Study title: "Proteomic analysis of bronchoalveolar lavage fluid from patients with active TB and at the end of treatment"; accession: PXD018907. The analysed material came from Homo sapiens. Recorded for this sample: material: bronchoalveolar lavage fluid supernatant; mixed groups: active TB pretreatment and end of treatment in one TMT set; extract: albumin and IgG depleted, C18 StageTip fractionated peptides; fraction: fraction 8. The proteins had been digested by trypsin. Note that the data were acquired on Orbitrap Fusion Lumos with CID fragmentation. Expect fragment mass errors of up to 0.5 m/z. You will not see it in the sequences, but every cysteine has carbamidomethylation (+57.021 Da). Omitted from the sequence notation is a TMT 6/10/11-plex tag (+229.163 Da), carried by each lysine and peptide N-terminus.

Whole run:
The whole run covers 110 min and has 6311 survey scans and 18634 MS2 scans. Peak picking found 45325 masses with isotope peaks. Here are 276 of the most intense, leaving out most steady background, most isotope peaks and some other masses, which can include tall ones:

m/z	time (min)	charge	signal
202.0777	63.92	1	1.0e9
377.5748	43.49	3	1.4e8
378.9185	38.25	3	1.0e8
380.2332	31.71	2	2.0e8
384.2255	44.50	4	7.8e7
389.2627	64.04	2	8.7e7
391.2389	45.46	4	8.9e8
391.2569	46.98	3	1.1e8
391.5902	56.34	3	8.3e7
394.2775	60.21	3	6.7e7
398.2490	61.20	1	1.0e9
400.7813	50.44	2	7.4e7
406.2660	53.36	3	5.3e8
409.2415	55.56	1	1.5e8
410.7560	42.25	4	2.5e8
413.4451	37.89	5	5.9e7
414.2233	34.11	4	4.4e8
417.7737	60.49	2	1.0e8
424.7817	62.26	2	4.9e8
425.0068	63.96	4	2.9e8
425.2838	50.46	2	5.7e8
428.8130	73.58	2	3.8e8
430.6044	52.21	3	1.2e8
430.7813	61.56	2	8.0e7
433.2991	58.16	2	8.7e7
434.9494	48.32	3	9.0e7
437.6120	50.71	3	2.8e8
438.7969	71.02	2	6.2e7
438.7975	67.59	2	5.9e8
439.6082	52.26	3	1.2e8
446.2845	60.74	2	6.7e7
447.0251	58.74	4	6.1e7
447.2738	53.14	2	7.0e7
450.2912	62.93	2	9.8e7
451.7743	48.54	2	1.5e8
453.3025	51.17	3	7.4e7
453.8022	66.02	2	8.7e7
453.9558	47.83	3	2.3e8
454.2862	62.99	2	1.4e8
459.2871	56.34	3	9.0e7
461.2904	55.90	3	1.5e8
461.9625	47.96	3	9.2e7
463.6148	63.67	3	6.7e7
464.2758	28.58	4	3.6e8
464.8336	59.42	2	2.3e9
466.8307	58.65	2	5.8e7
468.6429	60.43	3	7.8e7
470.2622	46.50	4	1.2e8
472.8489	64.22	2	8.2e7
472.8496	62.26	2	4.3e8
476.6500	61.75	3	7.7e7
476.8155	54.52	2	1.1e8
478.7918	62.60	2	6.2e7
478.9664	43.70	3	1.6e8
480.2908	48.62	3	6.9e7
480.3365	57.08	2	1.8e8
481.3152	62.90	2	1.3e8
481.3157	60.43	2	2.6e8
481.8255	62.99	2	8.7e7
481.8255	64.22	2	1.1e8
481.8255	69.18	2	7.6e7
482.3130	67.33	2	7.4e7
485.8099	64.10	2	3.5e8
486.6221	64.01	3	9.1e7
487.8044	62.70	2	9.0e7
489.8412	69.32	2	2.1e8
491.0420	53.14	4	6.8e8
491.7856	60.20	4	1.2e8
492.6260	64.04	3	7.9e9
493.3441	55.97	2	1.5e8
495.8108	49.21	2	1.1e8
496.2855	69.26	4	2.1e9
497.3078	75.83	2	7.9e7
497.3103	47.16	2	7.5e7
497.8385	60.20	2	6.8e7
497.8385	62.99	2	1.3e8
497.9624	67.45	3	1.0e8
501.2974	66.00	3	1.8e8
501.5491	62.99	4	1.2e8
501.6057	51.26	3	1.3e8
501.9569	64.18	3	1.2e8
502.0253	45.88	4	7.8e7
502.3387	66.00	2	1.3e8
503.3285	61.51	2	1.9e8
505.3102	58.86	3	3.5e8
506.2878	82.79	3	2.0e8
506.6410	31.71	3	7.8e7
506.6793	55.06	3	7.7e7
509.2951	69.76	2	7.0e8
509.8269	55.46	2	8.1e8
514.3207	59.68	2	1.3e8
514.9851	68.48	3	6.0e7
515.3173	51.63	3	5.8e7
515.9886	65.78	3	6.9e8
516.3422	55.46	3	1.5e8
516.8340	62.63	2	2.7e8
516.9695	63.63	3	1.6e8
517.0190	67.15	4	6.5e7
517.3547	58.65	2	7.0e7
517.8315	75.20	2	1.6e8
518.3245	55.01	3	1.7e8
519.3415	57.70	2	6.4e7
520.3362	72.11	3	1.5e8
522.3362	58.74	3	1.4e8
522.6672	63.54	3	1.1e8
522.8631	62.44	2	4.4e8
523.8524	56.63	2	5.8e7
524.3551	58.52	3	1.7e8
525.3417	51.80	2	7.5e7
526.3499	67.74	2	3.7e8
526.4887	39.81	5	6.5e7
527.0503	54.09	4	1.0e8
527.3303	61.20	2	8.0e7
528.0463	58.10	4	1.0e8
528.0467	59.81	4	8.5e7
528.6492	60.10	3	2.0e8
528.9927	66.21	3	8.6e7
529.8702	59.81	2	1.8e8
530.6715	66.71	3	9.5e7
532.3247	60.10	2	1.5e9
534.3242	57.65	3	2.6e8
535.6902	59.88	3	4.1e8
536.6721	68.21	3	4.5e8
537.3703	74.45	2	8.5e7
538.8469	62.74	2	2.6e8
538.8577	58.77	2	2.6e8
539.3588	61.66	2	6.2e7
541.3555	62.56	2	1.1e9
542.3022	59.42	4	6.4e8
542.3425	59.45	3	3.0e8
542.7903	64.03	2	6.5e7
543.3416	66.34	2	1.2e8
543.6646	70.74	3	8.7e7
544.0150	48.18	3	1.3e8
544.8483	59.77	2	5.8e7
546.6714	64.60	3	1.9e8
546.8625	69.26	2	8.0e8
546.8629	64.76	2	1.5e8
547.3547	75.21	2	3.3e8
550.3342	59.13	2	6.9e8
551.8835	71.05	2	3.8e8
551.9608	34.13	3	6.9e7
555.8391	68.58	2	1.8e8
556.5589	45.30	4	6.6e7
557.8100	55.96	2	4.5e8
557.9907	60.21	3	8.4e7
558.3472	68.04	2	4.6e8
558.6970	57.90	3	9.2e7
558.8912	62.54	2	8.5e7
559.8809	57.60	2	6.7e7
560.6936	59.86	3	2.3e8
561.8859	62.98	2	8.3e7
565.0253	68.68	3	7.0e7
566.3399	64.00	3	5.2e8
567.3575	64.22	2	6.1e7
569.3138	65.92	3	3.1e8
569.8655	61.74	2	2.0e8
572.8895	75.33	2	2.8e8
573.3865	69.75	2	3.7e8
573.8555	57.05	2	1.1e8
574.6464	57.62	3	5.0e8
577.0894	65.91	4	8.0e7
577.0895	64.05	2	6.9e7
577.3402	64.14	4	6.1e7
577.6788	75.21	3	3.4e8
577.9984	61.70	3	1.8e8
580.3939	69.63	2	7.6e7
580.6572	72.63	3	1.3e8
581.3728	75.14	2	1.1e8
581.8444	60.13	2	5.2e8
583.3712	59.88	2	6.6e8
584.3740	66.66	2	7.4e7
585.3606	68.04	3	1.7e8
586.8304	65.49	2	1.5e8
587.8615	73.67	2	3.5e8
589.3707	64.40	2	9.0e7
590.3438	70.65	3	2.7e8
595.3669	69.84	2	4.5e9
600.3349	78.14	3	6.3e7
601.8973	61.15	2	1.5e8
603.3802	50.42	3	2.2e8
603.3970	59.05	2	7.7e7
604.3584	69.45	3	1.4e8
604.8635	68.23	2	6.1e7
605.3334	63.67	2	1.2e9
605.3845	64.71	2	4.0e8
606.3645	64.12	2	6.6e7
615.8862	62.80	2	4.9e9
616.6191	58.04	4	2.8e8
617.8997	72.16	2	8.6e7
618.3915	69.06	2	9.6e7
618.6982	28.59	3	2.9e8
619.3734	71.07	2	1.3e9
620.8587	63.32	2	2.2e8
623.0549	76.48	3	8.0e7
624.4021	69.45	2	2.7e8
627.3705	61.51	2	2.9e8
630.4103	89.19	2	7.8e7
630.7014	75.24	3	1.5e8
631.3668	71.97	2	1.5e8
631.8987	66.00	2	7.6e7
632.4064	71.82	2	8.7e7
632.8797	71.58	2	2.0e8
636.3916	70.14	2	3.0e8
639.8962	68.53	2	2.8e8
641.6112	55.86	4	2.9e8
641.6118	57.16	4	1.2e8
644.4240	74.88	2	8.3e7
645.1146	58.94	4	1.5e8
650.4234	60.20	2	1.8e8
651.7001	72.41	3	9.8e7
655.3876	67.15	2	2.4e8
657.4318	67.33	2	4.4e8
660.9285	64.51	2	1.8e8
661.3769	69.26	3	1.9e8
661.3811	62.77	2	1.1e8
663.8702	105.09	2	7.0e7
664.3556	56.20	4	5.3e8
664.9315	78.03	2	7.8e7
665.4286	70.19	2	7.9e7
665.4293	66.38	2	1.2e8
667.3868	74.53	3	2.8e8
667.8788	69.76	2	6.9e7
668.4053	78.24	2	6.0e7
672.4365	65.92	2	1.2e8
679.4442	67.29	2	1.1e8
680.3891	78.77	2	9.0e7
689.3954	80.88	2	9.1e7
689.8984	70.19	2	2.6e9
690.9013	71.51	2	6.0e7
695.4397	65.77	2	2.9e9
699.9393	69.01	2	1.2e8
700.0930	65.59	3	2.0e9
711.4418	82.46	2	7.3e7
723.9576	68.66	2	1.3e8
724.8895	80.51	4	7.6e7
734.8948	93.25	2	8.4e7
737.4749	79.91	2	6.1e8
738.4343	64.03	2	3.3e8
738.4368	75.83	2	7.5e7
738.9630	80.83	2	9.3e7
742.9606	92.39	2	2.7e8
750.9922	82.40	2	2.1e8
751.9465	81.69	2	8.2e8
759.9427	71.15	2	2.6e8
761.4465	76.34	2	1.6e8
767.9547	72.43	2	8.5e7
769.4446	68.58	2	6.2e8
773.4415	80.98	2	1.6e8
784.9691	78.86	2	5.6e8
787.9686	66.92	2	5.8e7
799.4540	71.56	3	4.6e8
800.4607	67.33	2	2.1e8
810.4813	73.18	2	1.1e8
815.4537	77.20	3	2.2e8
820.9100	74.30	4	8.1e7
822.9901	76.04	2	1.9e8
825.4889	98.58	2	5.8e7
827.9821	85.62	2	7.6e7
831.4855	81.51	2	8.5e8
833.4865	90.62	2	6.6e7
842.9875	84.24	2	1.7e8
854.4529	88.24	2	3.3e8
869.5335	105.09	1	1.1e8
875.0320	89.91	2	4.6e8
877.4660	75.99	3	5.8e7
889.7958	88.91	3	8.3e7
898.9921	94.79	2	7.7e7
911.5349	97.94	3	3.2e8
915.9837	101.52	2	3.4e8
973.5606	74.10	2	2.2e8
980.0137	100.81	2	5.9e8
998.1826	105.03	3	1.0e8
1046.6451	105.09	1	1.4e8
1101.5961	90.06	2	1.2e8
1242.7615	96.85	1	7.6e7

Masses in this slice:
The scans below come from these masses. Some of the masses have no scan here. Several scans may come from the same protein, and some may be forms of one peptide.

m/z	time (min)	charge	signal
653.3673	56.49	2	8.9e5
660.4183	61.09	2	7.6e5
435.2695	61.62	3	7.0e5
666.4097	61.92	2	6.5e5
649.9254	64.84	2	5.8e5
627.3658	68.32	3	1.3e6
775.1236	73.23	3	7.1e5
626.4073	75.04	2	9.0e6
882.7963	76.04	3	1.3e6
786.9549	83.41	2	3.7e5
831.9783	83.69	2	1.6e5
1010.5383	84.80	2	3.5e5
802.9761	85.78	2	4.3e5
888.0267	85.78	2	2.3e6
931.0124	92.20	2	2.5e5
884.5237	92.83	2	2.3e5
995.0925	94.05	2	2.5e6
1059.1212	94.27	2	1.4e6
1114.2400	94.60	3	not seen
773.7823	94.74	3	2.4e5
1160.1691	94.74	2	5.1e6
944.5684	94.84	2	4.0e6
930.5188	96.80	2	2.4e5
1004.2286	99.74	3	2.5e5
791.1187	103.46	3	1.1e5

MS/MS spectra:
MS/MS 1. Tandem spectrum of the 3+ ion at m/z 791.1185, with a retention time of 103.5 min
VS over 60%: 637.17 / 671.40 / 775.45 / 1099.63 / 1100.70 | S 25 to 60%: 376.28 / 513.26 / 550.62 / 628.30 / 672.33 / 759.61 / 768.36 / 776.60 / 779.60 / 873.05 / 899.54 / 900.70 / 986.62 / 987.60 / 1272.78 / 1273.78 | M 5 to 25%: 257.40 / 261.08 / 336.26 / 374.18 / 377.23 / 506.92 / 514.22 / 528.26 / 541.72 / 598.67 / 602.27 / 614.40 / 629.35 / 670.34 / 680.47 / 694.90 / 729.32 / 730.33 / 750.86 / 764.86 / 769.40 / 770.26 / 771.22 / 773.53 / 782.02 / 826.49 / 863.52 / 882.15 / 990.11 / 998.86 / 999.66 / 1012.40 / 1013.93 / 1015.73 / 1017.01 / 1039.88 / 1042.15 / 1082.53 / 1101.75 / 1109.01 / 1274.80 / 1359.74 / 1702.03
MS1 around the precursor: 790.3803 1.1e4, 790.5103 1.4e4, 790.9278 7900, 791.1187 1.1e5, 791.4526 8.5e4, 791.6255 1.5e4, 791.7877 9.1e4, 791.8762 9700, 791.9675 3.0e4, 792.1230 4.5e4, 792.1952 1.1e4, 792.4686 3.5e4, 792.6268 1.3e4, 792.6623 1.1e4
Matched peaks:
376.28	y1 +K
614.40	y3 +TH
671.40	y4 +G
336.26	y4 2+
899.54	y6 +ID
506.92	y7 2+ +L
1272.78	y9 +PY
637.17	y9 2+
750.86	y11 2+ +NL
628.30	b4
775.45	b5 +F
1099.63	b8 +PNL
550.62	b8 2+
1359.74	b10 +PY
680.47	b10 2+
998.86	b16 2+
863.52	y13-H2O 2+
257.40	y2 2+ or b3 2+
513.26	y2 or b3
986.62	y15 2+ or b7
377.23	y1 M+1
629.35	b4 M+1
672.33	y4 M+1
1100.70	b8 M+1
Putative peptide: LGLDFPNLPYLIDGTHK - 99%
Source protein: Glutathione S-transferase Mu 2 (GSTM2, P28161)

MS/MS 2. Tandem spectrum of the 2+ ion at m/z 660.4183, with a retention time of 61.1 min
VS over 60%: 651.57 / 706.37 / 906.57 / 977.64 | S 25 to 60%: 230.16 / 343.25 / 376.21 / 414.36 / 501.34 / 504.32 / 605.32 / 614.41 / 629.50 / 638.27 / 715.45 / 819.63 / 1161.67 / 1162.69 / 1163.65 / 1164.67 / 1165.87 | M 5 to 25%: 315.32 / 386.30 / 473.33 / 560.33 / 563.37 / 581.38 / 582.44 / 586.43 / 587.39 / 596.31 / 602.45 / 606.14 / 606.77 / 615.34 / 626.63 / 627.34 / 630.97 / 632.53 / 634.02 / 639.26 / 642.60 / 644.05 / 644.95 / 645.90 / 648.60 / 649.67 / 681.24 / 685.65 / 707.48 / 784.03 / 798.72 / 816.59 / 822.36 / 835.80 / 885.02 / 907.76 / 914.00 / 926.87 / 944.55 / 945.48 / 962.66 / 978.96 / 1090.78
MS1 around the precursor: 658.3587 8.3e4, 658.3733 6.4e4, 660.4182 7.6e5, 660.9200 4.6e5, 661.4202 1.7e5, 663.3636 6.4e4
Matched peaks:
376.21	y1 +K
504.32	y2 +Q
605.32	y3 +T
706.37	y4 +T
819.63	y5 +L
906.57	y6 +S
977.64	y7 +A
343.25	b1 +L
414.36	b2 +A
501.34	b3 +S
614.41	b4 +L
715.45	b5 +T
816.59	b6 +T
944.55	b7 +Q
596.31	b4-H2O
315.32	a1
386.30	a2
473.33	a3
586.43	a4
651.57	precursor-H2O 2+
606.14	y3 M+1
615.34	b4 M+1
707.48	y4 M+1
907.76	y6 M+1
945.48	b7 M+1
Putative peptide: LASLTTQK - 99%
Source protein: Attractin (ATRN, O75882)

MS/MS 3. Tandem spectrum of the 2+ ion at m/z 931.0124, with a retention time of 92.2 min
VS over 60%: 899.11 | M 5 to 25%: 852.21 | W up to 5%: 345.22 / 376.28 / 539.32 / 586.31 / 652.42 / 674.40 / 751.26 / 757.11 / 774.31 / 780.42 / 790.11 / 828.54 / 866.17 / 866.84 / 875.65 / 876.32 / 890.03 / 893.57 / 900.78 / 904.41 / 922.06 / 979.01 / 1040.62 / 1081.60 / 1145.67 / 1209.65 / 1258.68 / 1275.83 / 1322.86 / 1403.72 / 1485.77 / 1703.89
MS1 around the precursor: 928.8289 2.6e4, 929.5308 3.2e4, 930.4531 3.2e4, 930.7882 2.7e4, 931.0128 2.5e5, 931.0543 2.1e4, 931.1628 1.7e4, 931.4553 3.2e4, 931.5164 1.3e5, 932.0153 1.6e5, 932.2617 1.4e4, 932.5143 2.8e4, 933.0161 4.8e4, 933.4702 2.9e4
Matched peaks:
376.28	y1 +K
539.32	y2 +Y
652.42	y3 +I
780.42	y4 +Q
893.57	y5 +L
345.22	b1 +D
674.40	b4 +ISE
1081.60	b7 +M(+15.99)FL
1209.65	b8 +Q
1322.86	b9 +I
1485.77	b10 +Y
922.06	precursor-H2O 2+
Putative peptide: DISEM(+15.99)FLQIYK - 90%
Source protein: Mucin-1 (MUC1, P15941)

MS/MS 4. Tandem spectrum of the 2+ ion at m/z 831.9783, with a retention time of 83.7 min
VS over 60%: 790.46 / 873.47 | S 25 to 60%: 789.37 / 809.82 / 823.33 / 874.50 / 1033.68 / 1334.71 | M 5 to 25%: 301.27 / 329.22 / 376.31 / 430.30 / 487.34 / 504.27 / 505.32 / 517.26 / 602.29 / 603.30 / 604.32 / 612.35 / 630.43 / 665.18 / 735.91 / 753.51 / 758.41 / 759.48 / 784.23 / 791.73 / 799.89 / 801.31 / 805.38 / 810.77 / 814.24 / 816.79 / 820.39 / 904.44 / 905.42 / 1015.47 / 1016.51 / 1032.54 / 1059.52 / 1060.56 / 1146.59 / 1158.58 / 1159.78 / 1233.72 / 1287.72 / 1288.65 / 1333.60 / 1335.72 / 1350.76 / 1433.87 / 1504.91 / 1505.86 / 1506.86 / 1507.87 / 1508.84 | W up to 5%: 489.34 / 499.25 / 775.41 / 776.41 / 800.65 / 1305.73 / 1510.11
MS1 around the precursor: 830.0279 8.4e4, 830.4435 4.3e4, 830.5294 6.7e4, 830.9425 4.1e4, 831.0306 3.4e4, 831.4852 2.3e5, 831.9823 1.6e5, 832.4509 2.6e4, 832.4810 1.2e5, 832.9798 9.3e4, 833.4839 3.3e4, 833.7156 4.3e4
Matched peaks:
376.31	y1 +K
505.32	y2 +Q(+0.98)
604.32	y3 +V
790.46	y4 +W
905.42	y5 +D
1033.68	y6 +Q
1146.59	y7 +I
1233.72	y8 +S
1334.71	y9 +T
329.22	b1 +V
430.30	b2 +T
630.43	b4 +SI
758.41	b5 +Q
873.47	b6 +D
1059.52	b7 +W
1158.58	b8 +V
1287.72	b9 +Q(+0.98)
487.34	y2-H2O
1015.47	y6-H2O
1016.51	y6-NH3
499.25	b3-H2O
612.35	b4-H2O
301.27	a1
489.34	a3
602.29	a4
517.26	b3 or y6 2+
823.33	precursor-H2O 2+
759.48	b5 M+1
874.50	b6 M+1
1060.56	b7 M+1
1288.65	b9 M+1
1335.72	y9 M+1
Putative peptide: VTSIQDWVQ(+0.98)K - 95%
Source protein: Haptoglobin (HP, P00738)

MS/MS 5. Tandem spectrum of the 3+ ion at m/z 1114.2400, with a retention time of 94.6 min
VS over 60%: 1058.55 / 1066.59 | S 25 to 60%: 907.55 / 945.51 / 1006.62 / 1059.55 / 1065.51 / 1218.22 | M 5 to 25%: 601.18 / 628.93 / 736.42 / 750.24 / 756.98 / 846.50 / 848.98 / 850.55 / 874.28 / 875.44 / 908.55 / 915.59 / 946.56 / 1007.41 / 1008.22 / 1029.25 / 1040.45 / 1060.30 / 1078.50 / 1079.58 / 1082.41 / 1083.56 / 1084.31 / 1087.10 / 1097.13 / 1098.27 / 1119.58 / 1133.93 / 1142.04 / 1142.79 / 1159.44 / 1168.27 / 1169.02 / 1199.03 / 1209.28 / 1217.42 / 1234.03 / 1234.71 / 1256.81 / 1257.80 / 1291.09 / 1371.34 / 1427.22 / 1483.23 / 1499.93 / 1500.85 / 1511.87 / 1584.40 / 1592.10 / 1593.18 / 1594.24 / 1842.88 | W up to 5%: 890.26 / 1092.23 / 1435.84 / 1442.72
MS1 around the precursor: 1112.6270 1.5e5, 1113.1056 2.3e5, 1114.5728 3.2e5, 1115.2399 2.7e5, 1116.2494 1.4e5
Matched peaks:
736.42	y4
850.55	y5 +N
907.55	y6 +G
1006.62	y7 +V
1119.58	y8 +L
1256.81	y9 +H
628.93	y9 2+
1442.72	y10 +W
1499.93	y11 +G
915.59	y14 2+ +CGI
1029.25	y16 2+ +NI
1142.04	y18 2+ +PE
1199.03	y19 2+ +L
945.51	b6
1058.55	b7 +L
1511.87	b11
1168.27	b18 2+
1483.23	b24 2+
846.50	a5
908.55	y6 M+1
946.56	b6 M+1
1059.55	b7 M+1
1257.80	y9 M+1
1500.85	y11 M+1
Putative peptide: NQECIALPENICGIGWHLVGNSCLK - 99%
Source protein: Attractin (ATRN, O75882)

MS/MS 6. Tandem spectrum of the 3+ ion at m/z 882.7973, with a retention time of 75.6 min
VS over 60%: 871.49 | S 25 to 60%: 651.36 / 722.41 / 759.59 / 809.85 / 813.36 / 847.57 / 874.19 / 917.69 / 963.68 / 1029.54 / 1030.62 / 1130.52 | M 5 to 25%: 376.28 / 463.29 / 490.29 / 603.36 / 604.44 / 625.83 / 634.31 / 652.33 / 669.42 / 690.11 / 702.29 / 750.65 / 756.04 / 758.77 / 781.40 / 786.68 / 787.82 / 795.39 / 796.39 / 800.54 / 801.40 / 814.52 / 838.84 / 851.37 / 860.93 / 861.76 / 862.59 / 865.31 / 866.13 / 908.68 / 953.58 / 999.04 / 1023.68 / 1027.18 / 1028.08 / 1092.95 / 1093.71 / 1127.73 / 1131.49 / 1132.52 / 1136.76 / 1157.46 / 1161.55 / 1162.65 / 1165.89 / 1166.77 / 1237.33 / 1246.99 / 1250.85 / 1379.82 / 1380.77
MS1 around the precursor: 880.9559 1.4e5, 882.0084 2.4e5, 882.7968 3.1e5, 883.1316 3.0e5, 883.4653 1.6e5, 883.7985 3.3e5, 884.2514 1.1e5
Matched peaks:
376.28	y1 +K
463.29	y2 +S
651.36	y4 +GM
722.41	y5 +A
1029.54	y7 +FC
1130.52	y8 +T
756.04	y11 2+ +NEH
917.69	y14 2+ +PIL
1165.89	y19 2+
813.36	b6
1023.68	b8 +PI
1136.76	b9 +L
1250.85	b10 +N
625.83	b10 2+
1379.82	b11 +E
809.85	b13 2+ +HT
1027.18	b17 2+
800.54	b13-H2O 2+
874.19	b14-H2O 2+
634.31	y4-NH3 or y9 2+
652.33	y4 M+1
814.52	b6 M+1
1131.49	y8 M+1
Putative peptide: SP(+15.99)VGVQPILNEHTFCAGMSK - 55%
Source protein: Haptoglobin (HP, P00738), if the peptide is right

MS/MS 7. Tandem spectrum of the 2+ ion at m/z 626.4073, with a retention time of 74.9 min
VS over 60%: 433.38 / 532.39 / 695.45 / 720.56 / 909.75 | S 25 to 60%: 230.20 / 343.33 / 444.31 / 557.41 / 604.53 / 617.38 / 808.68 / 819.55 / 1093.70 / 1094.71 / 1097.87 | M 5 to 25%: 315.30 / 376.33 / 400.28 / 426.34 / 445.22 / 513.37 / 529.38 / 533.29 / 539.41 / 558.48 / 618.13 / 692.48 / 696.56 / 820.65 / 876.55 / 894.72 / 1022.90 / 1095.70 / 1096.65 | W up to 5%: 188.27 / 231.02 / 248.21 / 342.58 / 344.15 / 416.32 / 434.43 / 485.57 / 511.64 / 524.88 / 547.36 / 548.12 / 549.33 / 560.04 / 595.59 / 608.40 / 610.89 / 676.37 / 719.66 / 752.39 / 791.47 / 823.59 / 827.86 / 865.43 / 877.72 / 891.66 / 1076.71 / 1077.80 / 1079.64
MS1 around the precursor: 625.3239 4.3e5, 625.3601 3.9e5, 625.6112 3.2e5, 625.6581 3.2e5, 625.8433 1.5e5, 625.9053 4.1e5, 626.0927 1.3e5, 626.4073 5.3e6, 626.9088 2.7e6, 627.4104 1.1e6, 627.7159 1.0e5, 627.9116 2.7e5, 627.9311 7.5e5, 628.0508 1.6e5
Matched peaks:
376.33	y1 +K
433.38	y2 +G
532.39	y3 +V
695.45	y4 +Y
808.68	y5 +L
909.75	y6 +T
343.33	b1 +L
444.31	b2 +T
557.41	b3 +L
720.56	b4 +Y
819.55	b5 +V
876.55	b6 +G
891.66	y6-H2O
426.34	b2-H2O
539.41	b3-H2O
315.30	a1
529.38	a3
692.48	a4
617.38	precursor-H2O 2+
434.43	y2 M+1
445.22	b2 M+1
533.29	y3 M+1
558.48	b3 M+1
696.56	y4 M+1
820.65	b5 M+1
877.72	b6 M+1
Putative peptide: LTLYVGK - 99%
Source protein: Haptoglobin (HP, P00738) (or a close relative)

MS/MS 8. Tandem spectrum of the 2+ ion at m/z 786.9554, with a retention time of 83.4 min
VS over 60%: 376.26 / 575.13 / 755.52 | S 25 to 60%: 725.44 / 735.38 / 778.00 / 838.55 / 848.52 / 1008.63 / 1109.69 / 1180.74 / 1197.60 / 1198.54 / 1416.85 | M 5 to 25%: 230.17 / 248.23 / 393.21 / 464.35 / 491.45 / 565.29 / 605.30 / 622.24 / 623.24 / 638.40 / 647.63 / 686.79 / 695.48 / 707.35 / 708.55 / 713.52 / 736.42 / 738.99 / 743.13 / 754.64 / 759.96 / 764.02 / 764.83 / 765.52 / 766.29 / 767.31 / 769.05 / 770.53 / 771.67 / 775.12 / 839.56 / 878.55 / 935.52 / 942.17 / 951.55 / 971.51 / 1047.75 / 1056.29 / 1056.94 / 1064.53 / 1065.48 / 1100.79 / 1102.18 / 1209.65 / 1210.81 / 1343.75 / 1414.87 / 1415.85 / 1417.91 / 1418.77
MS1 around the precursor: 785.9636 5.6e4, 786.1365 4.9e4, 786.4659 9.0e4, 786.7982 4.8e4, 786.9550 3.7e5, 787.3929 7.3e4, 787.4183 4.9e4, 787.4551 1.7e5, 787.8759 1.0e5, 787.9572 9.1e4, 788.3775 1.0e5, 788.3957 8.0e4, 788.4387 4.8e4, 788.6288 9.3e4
Matched peaks:
376.26	y1 +K
491.45	y2 +D
638.40	y3 +F
725.44	y4 +S
838.55	y5 +L
951.55	y6 +I
1008.63	y7 +G
1109.69	y8 +T
1180.74	y9 +A
393.21	b1 +Y
464.35	b2 +A
565.29	b3 +T
622.24	b4 +G
735.38	b5 +I
848.52	b6 +L
935.52	b7 +S
1197.60	b9 +FD
707.35	y4-H2O
605.30	b4-NH3
1064.53	b8-H2O
778.00	precursor-H2O 2+
623.24	b4 M+1
708.55	y4-H2O M+1
736.42	b5 M+1
839.56	y5 M+1
1198.54	b9 M+1
Putative peptide: YATGILSFDK - 99%
Source protein: Haptoglobin (HP, P00738)

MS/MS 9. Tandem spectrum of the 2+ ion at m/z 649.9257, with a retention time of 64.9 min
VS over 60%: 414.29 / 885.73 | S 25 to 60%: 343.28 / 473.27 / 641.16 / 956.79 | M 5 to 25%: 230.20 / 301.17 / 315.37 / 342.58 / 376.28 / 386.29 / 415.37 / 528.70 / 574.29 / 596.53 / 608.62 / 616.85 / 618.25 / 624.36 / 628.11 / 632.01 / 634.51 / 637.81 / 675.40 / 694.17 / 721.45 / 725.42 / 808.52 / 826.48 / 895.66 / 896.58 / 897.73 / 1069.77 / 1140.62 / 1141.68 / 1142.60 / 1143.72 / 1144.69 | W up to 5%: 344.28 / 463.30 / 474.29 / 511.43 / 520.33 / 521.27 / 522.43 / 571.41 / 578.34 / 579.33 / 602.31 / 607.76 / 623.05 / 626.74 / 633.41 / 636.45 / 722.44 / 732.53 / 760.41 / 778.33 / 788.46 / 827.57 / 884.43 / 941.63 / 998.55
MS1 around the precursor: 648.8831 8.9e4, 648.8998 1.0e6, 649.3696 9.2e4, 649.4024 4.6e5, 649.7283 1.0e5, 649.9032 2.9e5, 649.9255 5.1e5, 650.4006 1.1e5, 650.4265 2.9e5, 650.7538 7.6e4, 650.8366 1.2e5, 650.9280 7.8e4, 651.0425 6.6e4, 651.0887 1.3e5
Matched peaks:
376.28	y1 +K
473.27	y2 +P
574.29	y3 +T
675.40	y4 +T
788.46	y5 +L
885.73	y6 +P
343.28	b1 +L
414.29	b2 +A
511.43	b3 +P
624.36	b4 +L
725.42	b5 +T
826.48	b6 +T
808.52	b6-H2O
315.37	a1
386.29	a2
641.16	precursor-H2O 2+
415.37	b2 M+1
474.29	y2 M+1
827.57	b6 M+1
Putative peptide: LAPLTTPK - 99%
Source protein: Specifically androgen-regulated gene protein (SARG, Q9BW04)

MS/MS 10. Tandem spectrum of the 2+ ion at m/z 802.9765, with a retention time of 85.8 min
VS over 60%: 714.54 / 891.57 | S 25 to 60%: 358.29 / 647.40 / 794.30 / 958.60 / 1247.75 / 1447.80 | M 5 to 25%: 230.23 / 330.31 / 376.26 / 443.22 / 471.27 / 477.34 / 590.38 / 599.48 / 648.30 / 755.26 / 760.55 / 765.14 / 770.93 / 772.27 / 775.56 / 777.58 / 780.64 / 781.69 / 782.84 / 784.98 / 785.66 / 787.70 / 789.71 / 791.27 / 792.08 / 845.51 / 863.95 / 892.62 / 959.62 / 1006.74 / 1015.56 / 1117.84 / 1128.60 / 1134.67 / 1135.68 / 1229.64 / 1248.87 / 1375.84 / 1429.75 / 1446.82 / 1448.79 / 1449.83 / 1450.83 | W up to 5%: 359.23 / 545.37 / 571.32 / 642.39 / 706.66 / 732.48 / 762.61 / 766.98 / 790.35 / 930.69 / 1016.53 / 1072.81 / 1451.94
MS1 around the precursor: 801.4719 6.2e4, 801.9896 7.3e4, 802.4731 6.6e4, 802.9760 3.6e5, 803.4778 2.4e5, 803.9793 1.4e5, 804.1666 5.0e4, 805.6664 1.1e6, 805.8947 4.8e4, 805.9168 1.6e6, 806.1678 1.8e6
Matched peaks:
376.26	y1 +K
477.34	y2 +T
590.38	y3 +L
647.40	y4 +G
760.55	y5 +L
891.57	y6 +M
1006.74	y7 +D
1134.67	y8 +Q
1247.75	y9 +I
358.29	b1 +Q
471.27	b2 +I
599.48	b3 +Q
714.54	b4 +D
845.51	b5 +M
958.60	b6 +L
1015.56	b7 +G
1128.60	b8 +L
1229.64	b9 +T
330.31	a1
443.22	a2
571.32	a3
794.30	precursor-H2O 2+
648.30	y4 M+1
892.62	y6 M+1
959.62	b6 M+1
1016.53	b7 M+1
1135.68	y8 M+1
1248.87	y9 M+1
Putative peptide: QIQDMLGLTK - 99%
Source protein: Protein transport protein Sec23B (SEC23B, Q15437)

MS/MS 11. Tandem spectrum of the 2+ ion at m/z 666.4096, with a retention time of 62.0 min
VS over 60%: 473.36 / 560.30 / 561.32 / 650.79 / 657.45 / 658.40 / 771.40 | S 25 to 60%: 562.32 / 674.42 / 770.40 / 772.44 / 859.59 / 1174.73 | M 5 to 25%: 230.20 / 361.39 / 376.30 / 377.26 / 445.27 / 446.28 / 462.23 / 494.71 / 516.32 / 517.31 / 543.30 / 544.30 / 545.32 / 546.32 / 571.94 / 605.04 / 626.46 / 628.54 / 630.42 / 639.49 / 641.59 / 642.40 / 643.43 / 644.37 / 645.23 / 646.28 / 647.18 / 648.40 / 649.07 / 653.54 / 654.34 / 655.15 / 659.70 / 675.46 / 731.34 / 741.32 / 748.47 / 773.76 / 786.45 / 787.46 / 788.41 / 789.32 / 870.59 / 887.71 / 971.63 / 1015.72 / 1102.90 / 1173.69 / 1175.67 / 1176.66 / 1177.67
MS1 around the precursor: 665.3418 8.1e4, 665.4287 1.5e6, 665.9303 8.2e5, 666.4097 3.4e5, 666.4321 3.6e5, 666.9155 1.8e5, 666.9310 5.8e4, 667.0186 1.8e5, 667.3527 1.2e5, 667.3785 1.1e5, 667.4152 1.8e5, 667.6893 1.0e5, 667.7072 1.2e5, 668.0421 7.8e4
Matched peaks:
376.30	y1 +K
560.30	y3 +IA
771.40	y5 +NP
971.63	y7 +SL
561.32	b3 +MSL
639.49	y4-H2O
543.30	b3-H2O
562.32	b3 M+1
Putative peptide: MSLNPIAK - 70%
Source protein: Rho GTPase-activating protein 36 (ARHGAP36, Q6ZRI8), if the peptide is right

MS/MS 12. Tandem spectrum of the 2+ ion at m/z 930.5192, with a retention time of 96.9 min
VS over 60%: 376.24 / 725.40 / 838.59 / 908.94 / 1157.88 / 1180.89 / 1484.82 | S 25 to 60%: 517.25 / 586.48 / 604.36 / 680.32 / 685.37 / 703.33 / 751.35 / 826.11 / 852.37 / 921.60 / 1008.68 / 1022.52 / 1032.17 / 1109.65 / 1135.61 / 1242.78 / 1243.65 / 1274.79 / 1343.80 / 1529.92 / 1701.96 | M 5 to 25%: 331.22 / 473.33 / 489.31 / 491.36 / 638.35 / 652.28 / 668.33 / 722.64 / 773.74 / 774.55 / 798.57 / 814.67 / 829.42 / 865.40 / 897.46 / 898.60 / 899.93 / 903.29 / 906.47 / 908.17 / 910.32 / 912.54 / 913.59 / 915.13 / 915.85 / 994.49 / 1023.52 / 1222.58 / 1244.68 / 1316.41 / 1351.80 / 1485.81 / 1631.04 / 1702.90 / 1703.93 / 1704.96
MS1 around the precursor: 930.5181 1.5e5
Compared with scan 8, the neutral mass is about 287.13 Da heavier. The peaks in common include that scan's y1, y2, y3, y4, y5, y7 and y8. Moved by the same mass: that scan's b1 to 680.32 (b3 here), b2 to 751.35 (b4 here), b3 to 852.37 (b5 here), b5 to 1022.52 (b7 here), b6 to 1135.61 (b8 here).
Matched peaks:
376.24	y1 +K
491.36	y2 +D
638.35	y3 +F
725.40	y4 +S
838.59	y5 +L
1008.68	y7 +GI
1109.65	y8 +T
1343.80	y10 +YA
1529.92	y11 +W
331.22	b1 +T
517.25	b2 +W
680.32	b3 +Y
751.35	b4 +A
852.37	b5 +T
1022.52	b7 +GI
1135.61	b8 +L
1222.58	b9 +S
1484.82	b11 +FD
473.33	y2-H2O
1351.80	b10-H2O
489.31	a2
652.28	a3
921.60	precursor-H2O 2+
1023.52	b7 M+1
1485.81	b11 M+1
Putative peptide: TWYATGILSFDK - 99%
Source protein: Haptoglobin (HP, P00738)

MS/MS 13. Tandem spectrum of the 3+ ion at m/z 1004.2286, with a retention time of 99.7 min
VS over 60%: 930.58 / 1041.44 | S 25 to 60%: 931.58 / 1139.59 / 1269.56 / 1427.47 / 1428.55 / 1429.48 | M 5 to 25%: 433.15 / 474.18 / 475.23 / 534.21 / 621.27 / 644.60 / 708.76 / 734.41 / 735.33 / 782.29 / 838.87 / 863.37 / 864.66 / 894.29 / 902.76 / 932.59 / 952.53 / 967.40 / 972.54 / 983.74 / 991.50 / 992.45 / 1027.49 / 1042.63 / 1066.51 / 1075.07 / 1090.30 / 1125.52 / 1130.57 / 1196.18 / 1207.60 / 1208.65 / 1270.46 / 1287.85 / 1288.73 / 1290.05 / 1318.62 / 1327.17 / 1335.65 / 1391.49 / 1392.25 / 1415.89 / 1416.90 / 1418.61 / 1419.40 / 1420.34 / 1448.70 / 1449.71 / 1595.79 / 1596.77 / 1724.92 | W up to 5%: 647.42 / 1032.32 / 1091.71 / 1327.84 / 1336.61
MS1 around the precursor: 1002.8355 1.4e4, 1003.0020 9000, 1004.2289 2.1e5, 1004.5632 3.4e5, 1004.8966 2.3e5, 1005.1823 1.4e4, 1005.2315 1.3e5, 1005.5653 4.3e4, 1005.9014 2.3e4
Matched peaks:
433.15	y2 +GK
534.21	y3 +T
647.42	y4 +L
930.58	y7 +PVS
1287.85	y8 +K
644.60	y8 2+
1415.89	y10 +GA
708.76	y10 2+
782.29	y11 2+ +F
838.87	y12 2+ +L
902.76	y13 2+ +Q
1075.07	y16 2+ +QSE
1196.18	y18 2+ +LE
1269.56	y19 2+ +F
1327.17	y20 2+ +D
474.18	b2 +ED
621.27	b3 +F
863.37	b5 +LE
991.50	b6 +Q
1207.60	b8 +SE
1335.65	b9 +Q
1448.70	b10 +L
1595.79	b11 +F
1041.44	b14 2+ +GAK
734.41	y5 or b4
1139.59	y17 2+ or b16 2+
475.23	b2 M+1
931.58	y7 M+1
992.45	b6 M+1
1288.73	y8 M+1
1336.61	b9 M+1
1416.90	y10 M+1
1449.71	b10 M+1
1596.77	b11 M+1
Putative peptide: EDFLEQSEQLFGAKPVSLTGK - 99%
Source protein: Alpha-2-antiplasmin (SERPINF2, P08697)

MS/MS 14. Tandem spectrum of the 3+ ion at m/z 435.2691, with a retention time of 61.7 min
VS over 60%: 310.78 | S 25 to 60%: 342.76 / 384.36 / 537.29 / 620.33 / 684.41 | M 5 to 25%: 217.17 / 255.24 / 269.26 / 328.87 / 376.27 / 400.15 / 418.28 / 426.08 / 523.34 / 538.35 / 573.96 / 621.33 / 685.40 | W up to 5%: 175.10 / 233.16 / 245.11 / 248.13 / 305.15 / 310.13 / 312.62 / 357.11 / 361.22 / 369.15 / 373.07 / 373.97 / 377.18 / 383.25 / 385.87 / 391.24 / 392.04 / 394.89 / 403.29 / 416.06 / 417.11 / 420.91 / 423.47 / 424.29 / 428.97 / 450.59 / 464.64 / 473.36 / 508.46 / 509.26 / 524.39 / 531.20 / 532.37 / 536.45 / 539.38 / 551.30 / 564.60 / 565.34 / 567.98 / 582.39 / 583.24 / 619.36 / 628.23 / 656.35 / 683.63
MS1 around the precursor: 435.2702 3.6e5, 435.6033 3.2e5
Matched peaks:
376.27	y1 +K
523.34	y2 +F
620.33	y3 +P
310.78	y3 2+
384.36	y4 2+ +F
400.15	b2 +VA
537.29	b3 +H
269.26	b3 2+
684.41	b4 +F
342.76	b4 2+
391.24	b5 2+ +P
509.26	a3
377.18	y1 M+1
524.39	y2 M+1
538.35	b3 M+1
621.33	y3 M+1
685.40	b4 M+1
Putative peptide: VAHFPFK - 99%
Source protein: Alpha-2-antiplasmin (SERPINF2, P08697)

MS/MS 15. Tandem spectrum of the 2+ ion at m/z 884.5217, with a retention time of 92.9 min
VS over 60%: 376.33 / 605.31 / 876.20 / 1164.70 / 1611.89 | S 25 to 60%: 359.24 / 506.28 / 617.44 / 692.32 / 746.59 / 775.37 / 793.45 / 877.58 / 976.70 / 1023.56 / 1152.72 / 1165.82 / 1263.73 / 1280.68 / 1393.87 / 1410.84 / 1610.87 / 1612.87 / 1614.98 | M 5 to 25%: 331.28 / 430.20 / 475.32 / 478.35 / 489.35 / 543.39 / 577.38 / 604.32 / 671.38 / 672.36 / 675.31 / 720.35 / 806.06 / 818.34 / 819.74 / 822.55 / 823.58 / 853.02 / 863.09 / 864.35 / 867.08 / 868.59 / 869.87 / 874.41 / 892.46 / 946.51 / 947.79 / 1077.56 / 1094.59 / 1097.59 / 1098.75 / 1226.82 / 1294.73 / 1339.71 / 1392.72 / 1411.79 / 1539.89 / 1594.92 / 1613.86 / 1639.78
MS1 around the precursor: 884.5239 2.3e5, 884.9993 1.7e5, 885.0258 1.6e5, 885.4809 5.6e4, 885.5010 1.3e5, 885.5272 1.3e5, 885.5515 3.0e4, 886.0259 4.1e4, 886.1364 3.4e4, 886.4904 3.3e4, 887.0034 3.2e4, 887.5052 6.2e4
Matched peaks:
376.33	y1 +K
475.32	y2 +V
604.32	y3 +E
675.31	y4 +A
822.55	y5 +F
1097.59	y7 +FQ
430.20	b2 +SI
543.39	b3 +L
671.38	b4 +Q
818.34	b5 +F
946.51	b6 +Q
1164.70	b8 +FA
1392.72	b10 +EV
823.58	y5 M+1
1165.82	b8 M+1
Putative peptide: SILQFQFAEVK - 99%
Source protein: Leucine-rich repeat flightless-interacting protein 1 (LRRFIP1, Q32MZ4)

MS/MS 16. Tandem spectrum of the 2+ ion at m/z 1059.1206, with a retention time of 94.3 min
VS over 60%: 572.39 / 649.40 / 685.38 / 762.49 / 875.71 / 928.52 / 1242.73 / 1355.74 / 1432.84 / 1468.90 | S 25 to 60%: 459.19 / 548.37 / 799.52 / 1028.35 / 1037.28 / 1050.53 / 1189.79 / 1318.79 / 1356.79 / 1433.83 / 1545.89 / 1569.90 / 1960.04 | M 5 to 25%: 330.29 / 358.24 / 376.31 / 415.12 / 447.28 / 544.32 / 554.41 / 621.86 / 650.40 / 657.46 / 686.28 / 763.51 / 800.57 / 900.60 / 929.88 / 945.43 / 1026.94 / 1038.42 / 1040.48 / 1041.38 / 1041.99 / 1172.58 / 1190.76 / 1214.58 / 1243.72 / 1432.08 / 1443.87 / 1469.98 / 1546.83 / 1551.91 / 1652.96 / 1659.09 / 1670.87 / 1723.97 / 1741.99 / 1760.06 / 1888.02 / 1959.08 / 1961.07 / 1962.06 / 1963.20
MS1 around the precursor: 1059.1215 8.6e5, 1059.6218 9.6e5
Matched peaks:
376.31	y1 +K
447.28	y2 +A
548.37	y3 +T
649.40	y4 +T
762.49	y5 +L
875.71	y6 +L
1189.79	y8 +QW
1318.79	y9 +E
1432.84	y10 +N
1545.89	y11 +I
1659.09	y12 +L
1760.06	y13 +T
358.24	b2 +GA
459.19	b3 +T
572.39	b4 +L
685.38	b5 +I
799.52	b6 +N
928.52	b7 +E
1242.73	b9 +QW
1355.74	b10 +L
1468.90	b11 +L
1569.90	b12 +T
1670.87	b13 +T
1741.99	b14 +A
554.41	b4-H2O
1551.91	b12-H2O
1652.96	b13-H2O
1723.97	b14-H2O
330.29	a2
544.32	a4
657.46	a5
900.60	a7
1050.53	precursor-H2O 2+
650.40	y4 M+1
686.28	b5 M+1
763.51	y5 M+1
800.57	b6 M+1
1190.76	y8 M+1
1243.72	b9 M+1
1356.79	b10 M+1
1433.83	y10 M+1
1469.98	b11 M+1
1546.83	y11 M+1
Putative peptide: GATLINEQWLLTTAK - 99%
Source protein: Haptoglobin (HP, P00738) (or a close relative)

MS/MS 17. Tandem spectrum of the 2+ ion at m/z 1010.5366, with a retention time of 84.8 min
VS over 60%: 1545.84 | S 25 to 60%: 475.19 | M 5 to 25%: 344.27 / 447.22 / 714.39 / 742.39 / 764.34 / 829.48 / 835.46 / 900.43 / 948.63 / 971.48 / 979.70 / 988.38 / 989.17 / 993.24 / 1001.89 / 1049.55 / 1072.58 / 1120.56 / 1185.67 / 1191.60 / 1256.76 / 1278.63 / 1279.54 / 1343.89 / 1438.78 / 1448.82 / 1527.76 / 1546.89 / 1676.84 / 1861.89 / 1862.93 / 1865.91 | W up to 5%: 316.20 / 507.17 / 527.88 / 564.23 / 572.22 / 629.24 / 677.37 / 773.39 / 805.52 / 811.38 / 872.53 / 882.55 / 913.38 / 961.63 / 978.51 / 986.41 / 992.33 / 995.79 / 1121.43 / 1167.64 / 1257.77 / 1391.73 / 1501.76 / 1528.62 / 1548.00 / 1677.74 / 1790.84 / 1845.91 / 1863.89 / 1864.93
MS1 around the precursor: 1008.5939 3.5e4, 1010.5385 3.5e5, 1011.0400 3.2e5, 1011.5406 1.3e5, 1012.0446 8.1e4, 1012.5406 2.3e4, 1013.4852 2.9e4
Matched peaks:
507.17	y5
564.23	y6 +G
677.37	y7 +L
764.34	y8 +S
835.46	y9 +A
948.63	y10 +L
1049.55	y11 +T
1120.56	y12 +A
1191.60	y13 +A
1278.63	y14 +S
1391.73	y15 +L
1448.82	y16 +G
1545.84	y17 +P
773.39	y17 2+
1676.84	y18 +M
344.27	b1 +N
475.19	b2 +M
572.22	b3 +P
629.24	b4 +G
742.39	b5 +L
829.48	b6 +S
900.43	b7 +A
971.48	b8 +A
1072.58	b9 +T
1185.67	b10 +L
1256.76	b11 +A
1845.91	b18
1527.76	y17-H2O
811.38	b6-H2O
882.55	b7-H2O
1167.64	b10-H2O
1438.78	b13-H2O
316.20	a1
447.22	a2
714.39	a5
872.53	a7
1121.43	y12 M+1
1257.77	b11 M+1
1279.54	y14 M+1
1528.62	y17-H2O M+1
1546.89	y17 M+1
1677.74	y18 M+1
Putative peptide: NMPGLSAATLASLGGTSSR - 99%
Source protein: Leucine-rich repeat flightless-interacting protein 1 (LRRFIP1, Q32MZ4)

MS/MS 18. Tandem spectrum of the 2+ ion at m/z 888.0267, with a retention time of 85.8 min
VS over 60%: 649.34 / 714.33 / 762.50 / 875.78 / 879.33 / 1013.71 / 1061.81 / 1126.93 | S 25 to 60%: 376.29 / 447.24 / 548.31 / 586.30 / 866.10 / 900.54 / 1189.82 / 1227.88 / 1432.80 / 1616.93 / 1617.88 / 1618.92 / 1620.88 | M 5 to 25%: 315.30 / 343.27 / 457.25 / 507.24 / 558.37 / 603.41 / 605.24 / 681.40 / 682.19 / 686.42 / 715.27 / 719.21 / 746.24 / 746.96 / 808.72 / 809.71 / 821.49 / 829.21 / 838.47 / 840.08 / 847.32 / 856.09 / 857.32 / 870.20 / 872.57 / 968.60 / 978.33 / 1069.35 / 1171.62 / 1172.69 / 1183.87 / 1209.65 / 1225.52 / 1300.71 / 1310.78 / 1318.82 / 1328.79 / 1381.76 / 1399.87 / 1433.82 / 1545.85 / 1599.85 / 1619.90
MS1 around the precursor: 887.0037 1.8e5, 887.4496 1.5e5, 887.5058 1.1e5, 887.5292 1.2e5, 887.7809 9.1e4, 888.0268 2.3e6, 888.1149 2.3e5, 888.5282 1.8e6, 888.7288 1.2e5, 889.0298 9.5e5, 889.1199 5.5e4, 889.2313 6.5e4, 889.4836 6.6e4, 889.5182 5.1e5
Compared with scan 16, the neutral mass is about 342.19 Da lighter. Recurring here: scan 16's y2, y3, y4, y5, y6, y8, y9 and y10. Moved by the same mass: that scan's b5 to 343.27 (b1 here), b6 to 457.25 (b2 here), b7 to 586.30 (b3 here), b9 to 900.54 (b5 here), b10 to 1013.71 (b6 here).
Matched peaks:
376.29	y1 +K
447.24	y2 +A
548.31	y3 +T
649.34	y4 +T
762.50	y5 +L
875.78	y6 +L
1061.81	y7 +W
1189.82	y8 +Q
1318.82	y9 +E
1432.80	y10 +N
343.27	b1 +I
457.25	b2 +N
586.30	b3 +E
714.33	b4 +Q
900.54	b5 +W
1013.71	b6 +L
1227.88	b8 +LT
1328.79	b9 +T
1399.87	b10 +A
1171.62	y8-H2O
1172.69	y8-NH3
1209.65	b8-H2O
1310.78	b9-H2O
1381.76	b10-H2O
315.30	a1
558.37	a3
686.42	a4
872.57	a5
1300.71	y9-H2O or a9
879.33	precursor-H2O 2+
715.27	b4 M+1
1433.82	y10 M+1
Putative peptide: INEQWLLTTAK - 99%
Source protein: Haptoglobin (HP, P00738) (or a close relative)

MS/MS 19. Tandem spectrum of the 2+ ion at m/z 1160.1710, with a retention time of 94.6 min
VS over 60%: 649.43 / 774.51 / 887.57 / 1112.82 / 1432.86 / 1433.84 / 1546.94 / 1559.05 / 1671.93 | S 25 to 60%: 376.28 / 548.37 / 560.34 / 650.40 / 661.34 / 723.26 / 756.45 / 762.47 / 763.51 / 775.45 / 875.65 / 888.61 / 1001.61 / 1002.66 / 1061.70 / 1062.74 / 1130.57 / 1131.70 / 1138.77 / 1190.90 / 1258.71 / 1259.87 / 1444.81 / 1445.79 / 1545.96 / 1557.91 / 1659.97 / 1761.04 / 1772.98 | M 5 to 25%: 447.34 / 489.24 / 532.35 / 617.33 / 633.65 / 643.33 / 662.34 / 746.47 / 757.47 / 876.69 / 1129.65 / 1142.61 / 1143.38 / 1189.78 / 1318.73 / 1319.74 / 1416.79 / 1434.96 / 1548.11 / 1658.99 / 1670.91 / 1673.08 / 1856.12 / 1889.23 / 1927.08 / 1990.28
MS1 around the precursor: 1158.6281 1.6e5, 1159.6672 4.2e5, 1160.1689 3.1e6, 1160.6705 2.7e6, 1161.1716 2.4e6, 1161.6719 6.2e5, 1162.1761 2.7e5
Compared with scan 16, this peptide measures about 202.10 Da heavier. The peaks in common include scan 16's y4, y5, y6, y8, y9, y10, y11 and y12. Moved by the same mass: that scan's b2 to 560.34 (b4 here), b3 to 661.34 (b5 here), b4 to 774.51 (b6 here), b5 to 887.57 (b7 here), b6 to 1001.61 (b8 here).
Matched peaks:
376.28	y1 +K
447.34	y2 +A
548.37	y3 +T
649.43	y4 +T
762.47	y5 +L
875.65	y6 +L
1061.70	y7 +W
1189.78	y8 +Q
1318.73	y9 +E
1432.86	y10 +N
1545.96	y11 +I
1658.99	y12 +L
489.24	b3 +TTG
560.34	b4 +A
661.34	b5 +T
774.51	b6 +L
887.57	b7 +I
1001.61	b8 +N
1130.57	b9 +E
1258.71	b10 +Q
1444.81	b11 +W
1557.91	b12 +L
1670.91	b13 +L
643.33	b5-H2O
756.45	b6-H2O
1856.12	b15-NH3
1927.08	b16-NH3
532.35	a4
746.47	a6
1416.79	a11
650.40	y4 M+1
662.34	b5 M+1
757.47	b6-H2O M+1
763.51	y5 M+1
775.45	b6 M+1
876.69	y6 M+1
888.61	b7 M+1
1131.70	b9 M+1
Putative peptide: TTGATLINEQWLLTTAK - 99%
Source protein: Haptoglobin (HP, P00738) (or a close relative)

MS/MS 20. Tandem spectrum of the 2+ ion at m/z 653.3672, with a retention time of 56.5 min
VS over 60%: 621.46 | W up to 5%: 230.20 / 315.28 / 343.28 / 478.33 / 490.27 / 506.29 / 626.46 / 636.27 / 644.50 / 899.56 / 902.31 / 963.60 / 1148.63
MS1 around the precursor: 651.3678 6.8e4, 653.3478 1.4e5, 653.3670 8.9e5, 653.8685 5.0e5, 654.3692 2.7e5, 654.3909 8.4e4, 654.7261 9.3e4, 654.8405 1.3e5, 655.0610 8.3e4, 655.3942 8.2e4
Matched peaks:
490.27	y3 +GGK
963.60	y6 +YM(+15.99)Y
343.28	b1 +I
506.29	b2 +Y
315.28	a1
478.33	a2
644.50	precursor-H2O 2+
Putative peptide: IYM(+15.99)YGGK - 90%
Source protein: Attractin (ATRN, O75882)

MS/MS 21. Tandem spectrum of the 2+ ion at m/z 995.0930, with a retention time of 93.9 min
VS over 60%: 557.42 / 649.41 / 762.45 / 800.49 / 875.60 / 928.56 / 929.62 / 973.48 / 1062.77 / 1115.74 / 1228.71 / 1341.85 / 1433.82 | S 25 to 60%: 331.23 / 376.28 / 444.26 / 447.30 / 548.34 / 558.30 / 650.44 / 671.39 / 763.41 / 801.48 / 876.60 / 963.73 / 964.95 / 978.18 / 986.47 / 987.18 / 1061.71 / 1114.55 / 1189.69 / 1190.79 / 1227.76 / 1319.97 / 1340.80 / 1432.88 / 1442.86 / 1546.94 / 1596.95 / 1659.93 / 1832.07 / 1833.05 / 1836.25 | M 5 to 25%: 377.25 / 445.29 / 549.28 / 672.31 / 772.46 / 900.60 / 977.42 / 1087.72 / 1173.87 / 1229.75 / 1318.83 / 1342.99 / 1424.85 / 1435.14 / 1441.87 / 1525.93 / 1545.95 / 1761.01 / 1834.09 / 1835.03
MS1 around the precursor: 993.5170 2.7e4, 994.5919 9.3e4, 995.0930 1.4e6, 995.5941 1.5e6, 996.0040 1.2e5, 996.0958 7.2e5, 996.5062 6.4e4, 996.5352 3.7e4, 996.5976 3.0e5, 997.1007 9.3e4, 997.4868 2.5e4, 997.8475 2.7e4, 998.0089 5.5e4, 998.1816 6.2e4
Compared with scan 16, this peptide measures about 128.06 Da lighter. The peaks in common include that scan's y3, y4, y5, y6, y8, y9, y10 and y11. Shifted by that mass: that scan's b3 to 331.23 (b1 here), b4 to 444.26 (b2 here), b5 to 557.42 (b3 here), b6 to 671.39 (b4 here), b7 to 800.49 (b5 here).
Matched peaks:
376.28	y1 +K
447.30	y2 +A
548.34	y3 +T
649.41	y4 +T
762.45	y5 +L
875.60	y6 +L
1061.71	y7 +W
1189.69	y8 +Q
1318.83	y9 +E
1432.88	y10 +N
1545.95	y11 +I
331.23	b1 +T
444.26	b2 +L
557.42	b3 +I
671.39	b4 +N
800.49	b5 +E
928.56	b6 +Q
1114.55	b7 +W
1227.76	b8 +L
1340.80	b9 +L
1441.87	b10 +T
1424.85	b10-NH3
1525.93	b11-NH3
1596.95	b12-NH3
772.46	a5
900.60	a6
986.47	precursor-H2O 2+
377.25	y1 M+1
445.29	b2 M+1
549.28	y3 M+1
558.30	b3 M+1
650.44	y4 M+1
801.48	b5 M+1
Putative peptide: TLINEQWLLTTAK - 99%
Source protein: Haptoglobin (HP, P00738) (or a close relative)

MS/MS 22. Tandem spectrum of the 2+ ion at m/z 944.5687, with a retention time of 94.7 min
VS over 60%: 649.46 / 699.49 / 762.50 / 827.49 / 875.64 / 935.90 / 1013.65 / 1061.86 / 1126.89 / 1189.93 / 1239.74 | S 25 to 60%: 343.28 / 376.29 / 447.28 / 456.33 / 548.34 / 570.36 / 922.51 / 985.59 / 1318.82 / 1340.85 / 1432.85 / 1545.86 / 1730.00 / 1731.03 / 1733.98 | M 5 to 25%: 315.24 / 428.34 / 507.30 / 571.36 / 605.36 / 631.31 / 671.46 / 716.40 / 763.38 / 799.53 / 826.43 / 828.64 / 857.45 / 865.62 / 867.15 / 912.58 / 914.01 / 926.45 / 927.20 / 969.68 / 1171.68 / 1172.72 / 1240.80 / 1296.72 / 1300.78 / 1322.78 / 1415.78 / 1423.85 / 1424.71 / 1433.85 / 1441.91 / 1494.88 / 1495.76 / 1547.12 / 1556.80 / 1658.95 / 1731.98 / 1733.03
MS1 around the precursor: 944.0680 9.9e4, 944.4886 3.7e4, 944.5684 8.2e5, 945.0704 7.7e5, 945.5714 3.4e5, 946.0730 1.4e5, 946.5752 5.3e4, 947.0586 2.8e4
Against scan 21, this peptide measures about 101.05 Da lighter. Recurring here: scan 21's y4, y5, y6, y7, y8, y9, y10 and y11. Shifted by that mass: that scan's b2 to 343.28 (b1 here), b3 to 456.33 (b2 here), b4 to 570.36 (b3 here), b5 to 699.49 (b4 here), b6 to 827.49 (b5 here).
Matched peaks:
376.29	y1 +K
447.28	y2 +A
548.34	y3 +T
649.46	y4 +T
762.50	y5 +L
875.64	y6 +L
1061.86	y7 +W
1189.93	y8 +Q
1318.82	y9 +E
1432.85	y10 +N
1545.86	y11 +I
343.28	b1 +L
456.33	b2 +I
570.36	b3 +N
699.49	b4 +E
827.49	b5 +Q
1013.65	b6 +W
1239.74	b8 +LL
1340.85	b9 +T
1441.91	b10 +T
631.31	y4-H2O
857.45	y6-H2O
1171.68	y8-H2O
1172.72	y8-NH3
1300.78	y9-H2O
1415.78	y10-NH3
1322.78	b9-H2O
1423.85	b10-H2O
1494.88	b11-H2O
315.24	a1
428.34	a2
671.46	a4
799.53	a5
985.59	a6
935.90	precursor-H2O 2+
571.36	b3 M+1
763.38	y5 M+1
828.64	b5 M+1
1240.80	b8 M+1
1424.71	b10-H2O M+1
1433.85	y10 M+1
1495.76	b11-H2O M+1
Putative peptide: LINEQWLLTTAK - 99%
Source protein: Haptoglobin (HP, P00738) (or a close relative)

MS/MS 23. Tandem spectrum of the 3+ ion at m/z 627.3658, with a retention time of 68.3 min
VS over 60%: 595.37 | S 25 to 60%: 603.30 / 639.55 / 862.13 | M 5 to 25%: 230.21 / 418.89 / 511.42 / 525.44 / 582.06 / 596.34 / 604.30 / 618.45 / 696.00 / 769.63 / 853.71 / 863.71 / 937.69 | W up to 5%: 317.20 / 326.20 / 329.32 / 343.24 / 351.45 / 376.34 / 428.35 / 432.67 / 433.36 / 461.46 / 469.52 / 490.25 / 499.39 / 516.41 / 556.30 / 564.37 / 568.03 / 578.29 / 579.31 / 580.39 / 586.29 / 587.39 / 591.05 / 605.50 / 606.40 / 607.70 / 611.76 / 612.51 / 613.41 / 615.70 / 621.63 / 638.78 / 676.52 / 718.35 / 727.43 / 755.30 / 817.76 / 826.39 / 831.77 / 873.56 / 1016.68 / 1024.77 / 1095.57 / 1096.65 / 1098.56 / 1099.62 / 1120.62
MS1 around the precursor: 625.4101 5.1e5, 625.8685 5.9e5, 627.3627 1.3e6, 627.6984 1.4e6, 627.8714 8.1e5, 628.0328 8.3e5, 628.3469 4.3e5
Matched peaks:
343.24	y3 +PAR
490.25	y4 +F
603.30	y5 +I
718.35	y6 +D
1016.68	y9 +GQL
525.44	b5 2+
639.55	b7 2+ +LD
696.00	b8 2+ +I
769.63	b9 2+ +F
853.71	b11 2+ +PA
326.20	y3-NH3
586.29	y5-NH3
604.30	y5 M+1
Putative peptide: KNYGQLDIFPAR - 99%
Source protein: Mucin-1 (MUC1, P15941)

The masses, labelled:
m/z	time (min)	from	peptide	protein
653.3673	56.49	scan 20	IYM(+15.99)YGGK	ATRN
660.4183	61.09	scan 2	LASLTTQK	ATRN
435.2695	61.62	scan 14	VAHFPFK	SERPINF2
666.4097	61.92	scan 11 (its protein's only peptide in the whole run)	MSLNPIAK (uncertain)	ARHGAP36, if the peptide is right (rests on one peptide)
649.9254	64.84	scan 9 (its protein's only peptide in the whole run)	LAPLTTPK	SARG (rests on one peptide)
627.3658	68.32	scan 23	KNYGQLDIFPAR	MUC1
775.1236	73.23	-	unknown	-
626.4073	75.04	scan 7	LTLYVGK	HP (or a close relative)
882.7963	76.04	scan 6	SP(+15.99)VGVQPILNEHTFCAGMSK (uncertain)	HP, if the peptide is right
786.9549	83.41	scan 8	YATGILSFDK	HP
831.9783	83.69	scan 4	VTSIQDWVQ(+0.98)K	HP
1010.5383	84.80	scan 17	NMPGLSAATLASLGGTSSR	LRRFIP1
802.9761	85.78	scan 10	QIQDMLGLTK	SEC23B
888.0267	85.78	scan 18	INEQWLLTTAK	HP (or a close relative)
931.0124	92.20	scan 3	DISEM(+15.99)FLQIYK	MUC1
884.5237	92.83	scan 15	SILQFQFAEVK	LRRFIP1
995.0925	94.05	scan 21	TLINEQWLLTTAK	HP (or a close relative)
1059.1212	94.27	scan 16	GATLINEQWLLTTAK	HP (or a close relative)
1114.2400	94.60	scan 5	NQECIALPENICGIGWHLVGNSCLK	ATRN
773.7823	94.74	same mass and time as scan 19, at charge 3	TTGATLINEQWLLTTAK	HP (or a close relative)
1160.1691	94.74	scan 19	TTGATLINEQWLLTTAK	HP (or a close relative)
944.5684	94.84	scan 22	LINEQWLLTTAK	HP (or a close relative)
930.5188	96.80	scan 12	TWYATGILSFDK	HP
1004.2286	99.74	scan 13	EDFLEQSEQLFGAKPVSLTGK	SERPINF2
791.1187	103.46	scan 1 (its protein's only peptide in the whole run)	LGLDFPNLPYLIDGTHK	GSTM2 (rests on one peptide)

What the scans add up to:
- Scans 2, 5 and 20: 3 peptides of Attractin (ATRN, O75882). These scans cover residues 404-410, 777-801 and 823-830 of its 1429 residues.
- Scans 3 and 23: 2 peptides of Mucin-1 (MUC1, P15941). These scans cover residues 1072-1082 and 1189-1200 of its 1255 residues.
- Scans 4, 7, 8, 12, 16, 18, 19, 21 and 22: 9 peptides of Haptoglobin (HP, P00738). These scans cover residues 186-202, 221-227, 368-379 and 392-401 of its 406 residues. 6 of the peptides could also come from a close relative. Scan 6 may belong here too.
- Scans 13 and 14: 2 peptides of Alpha-2-antiplasmin (SERPINF2, P08697). These scans cover residues 176-196 and 287-293 of its 491 residues.
- Scans 15 and 17: 2 peptides of Leucine-rich repeat flightless-interacting protein 1 (LRRFIP1, Q32MZ4). These scans cover residues 99-117 and 228-238 of its 808 residues.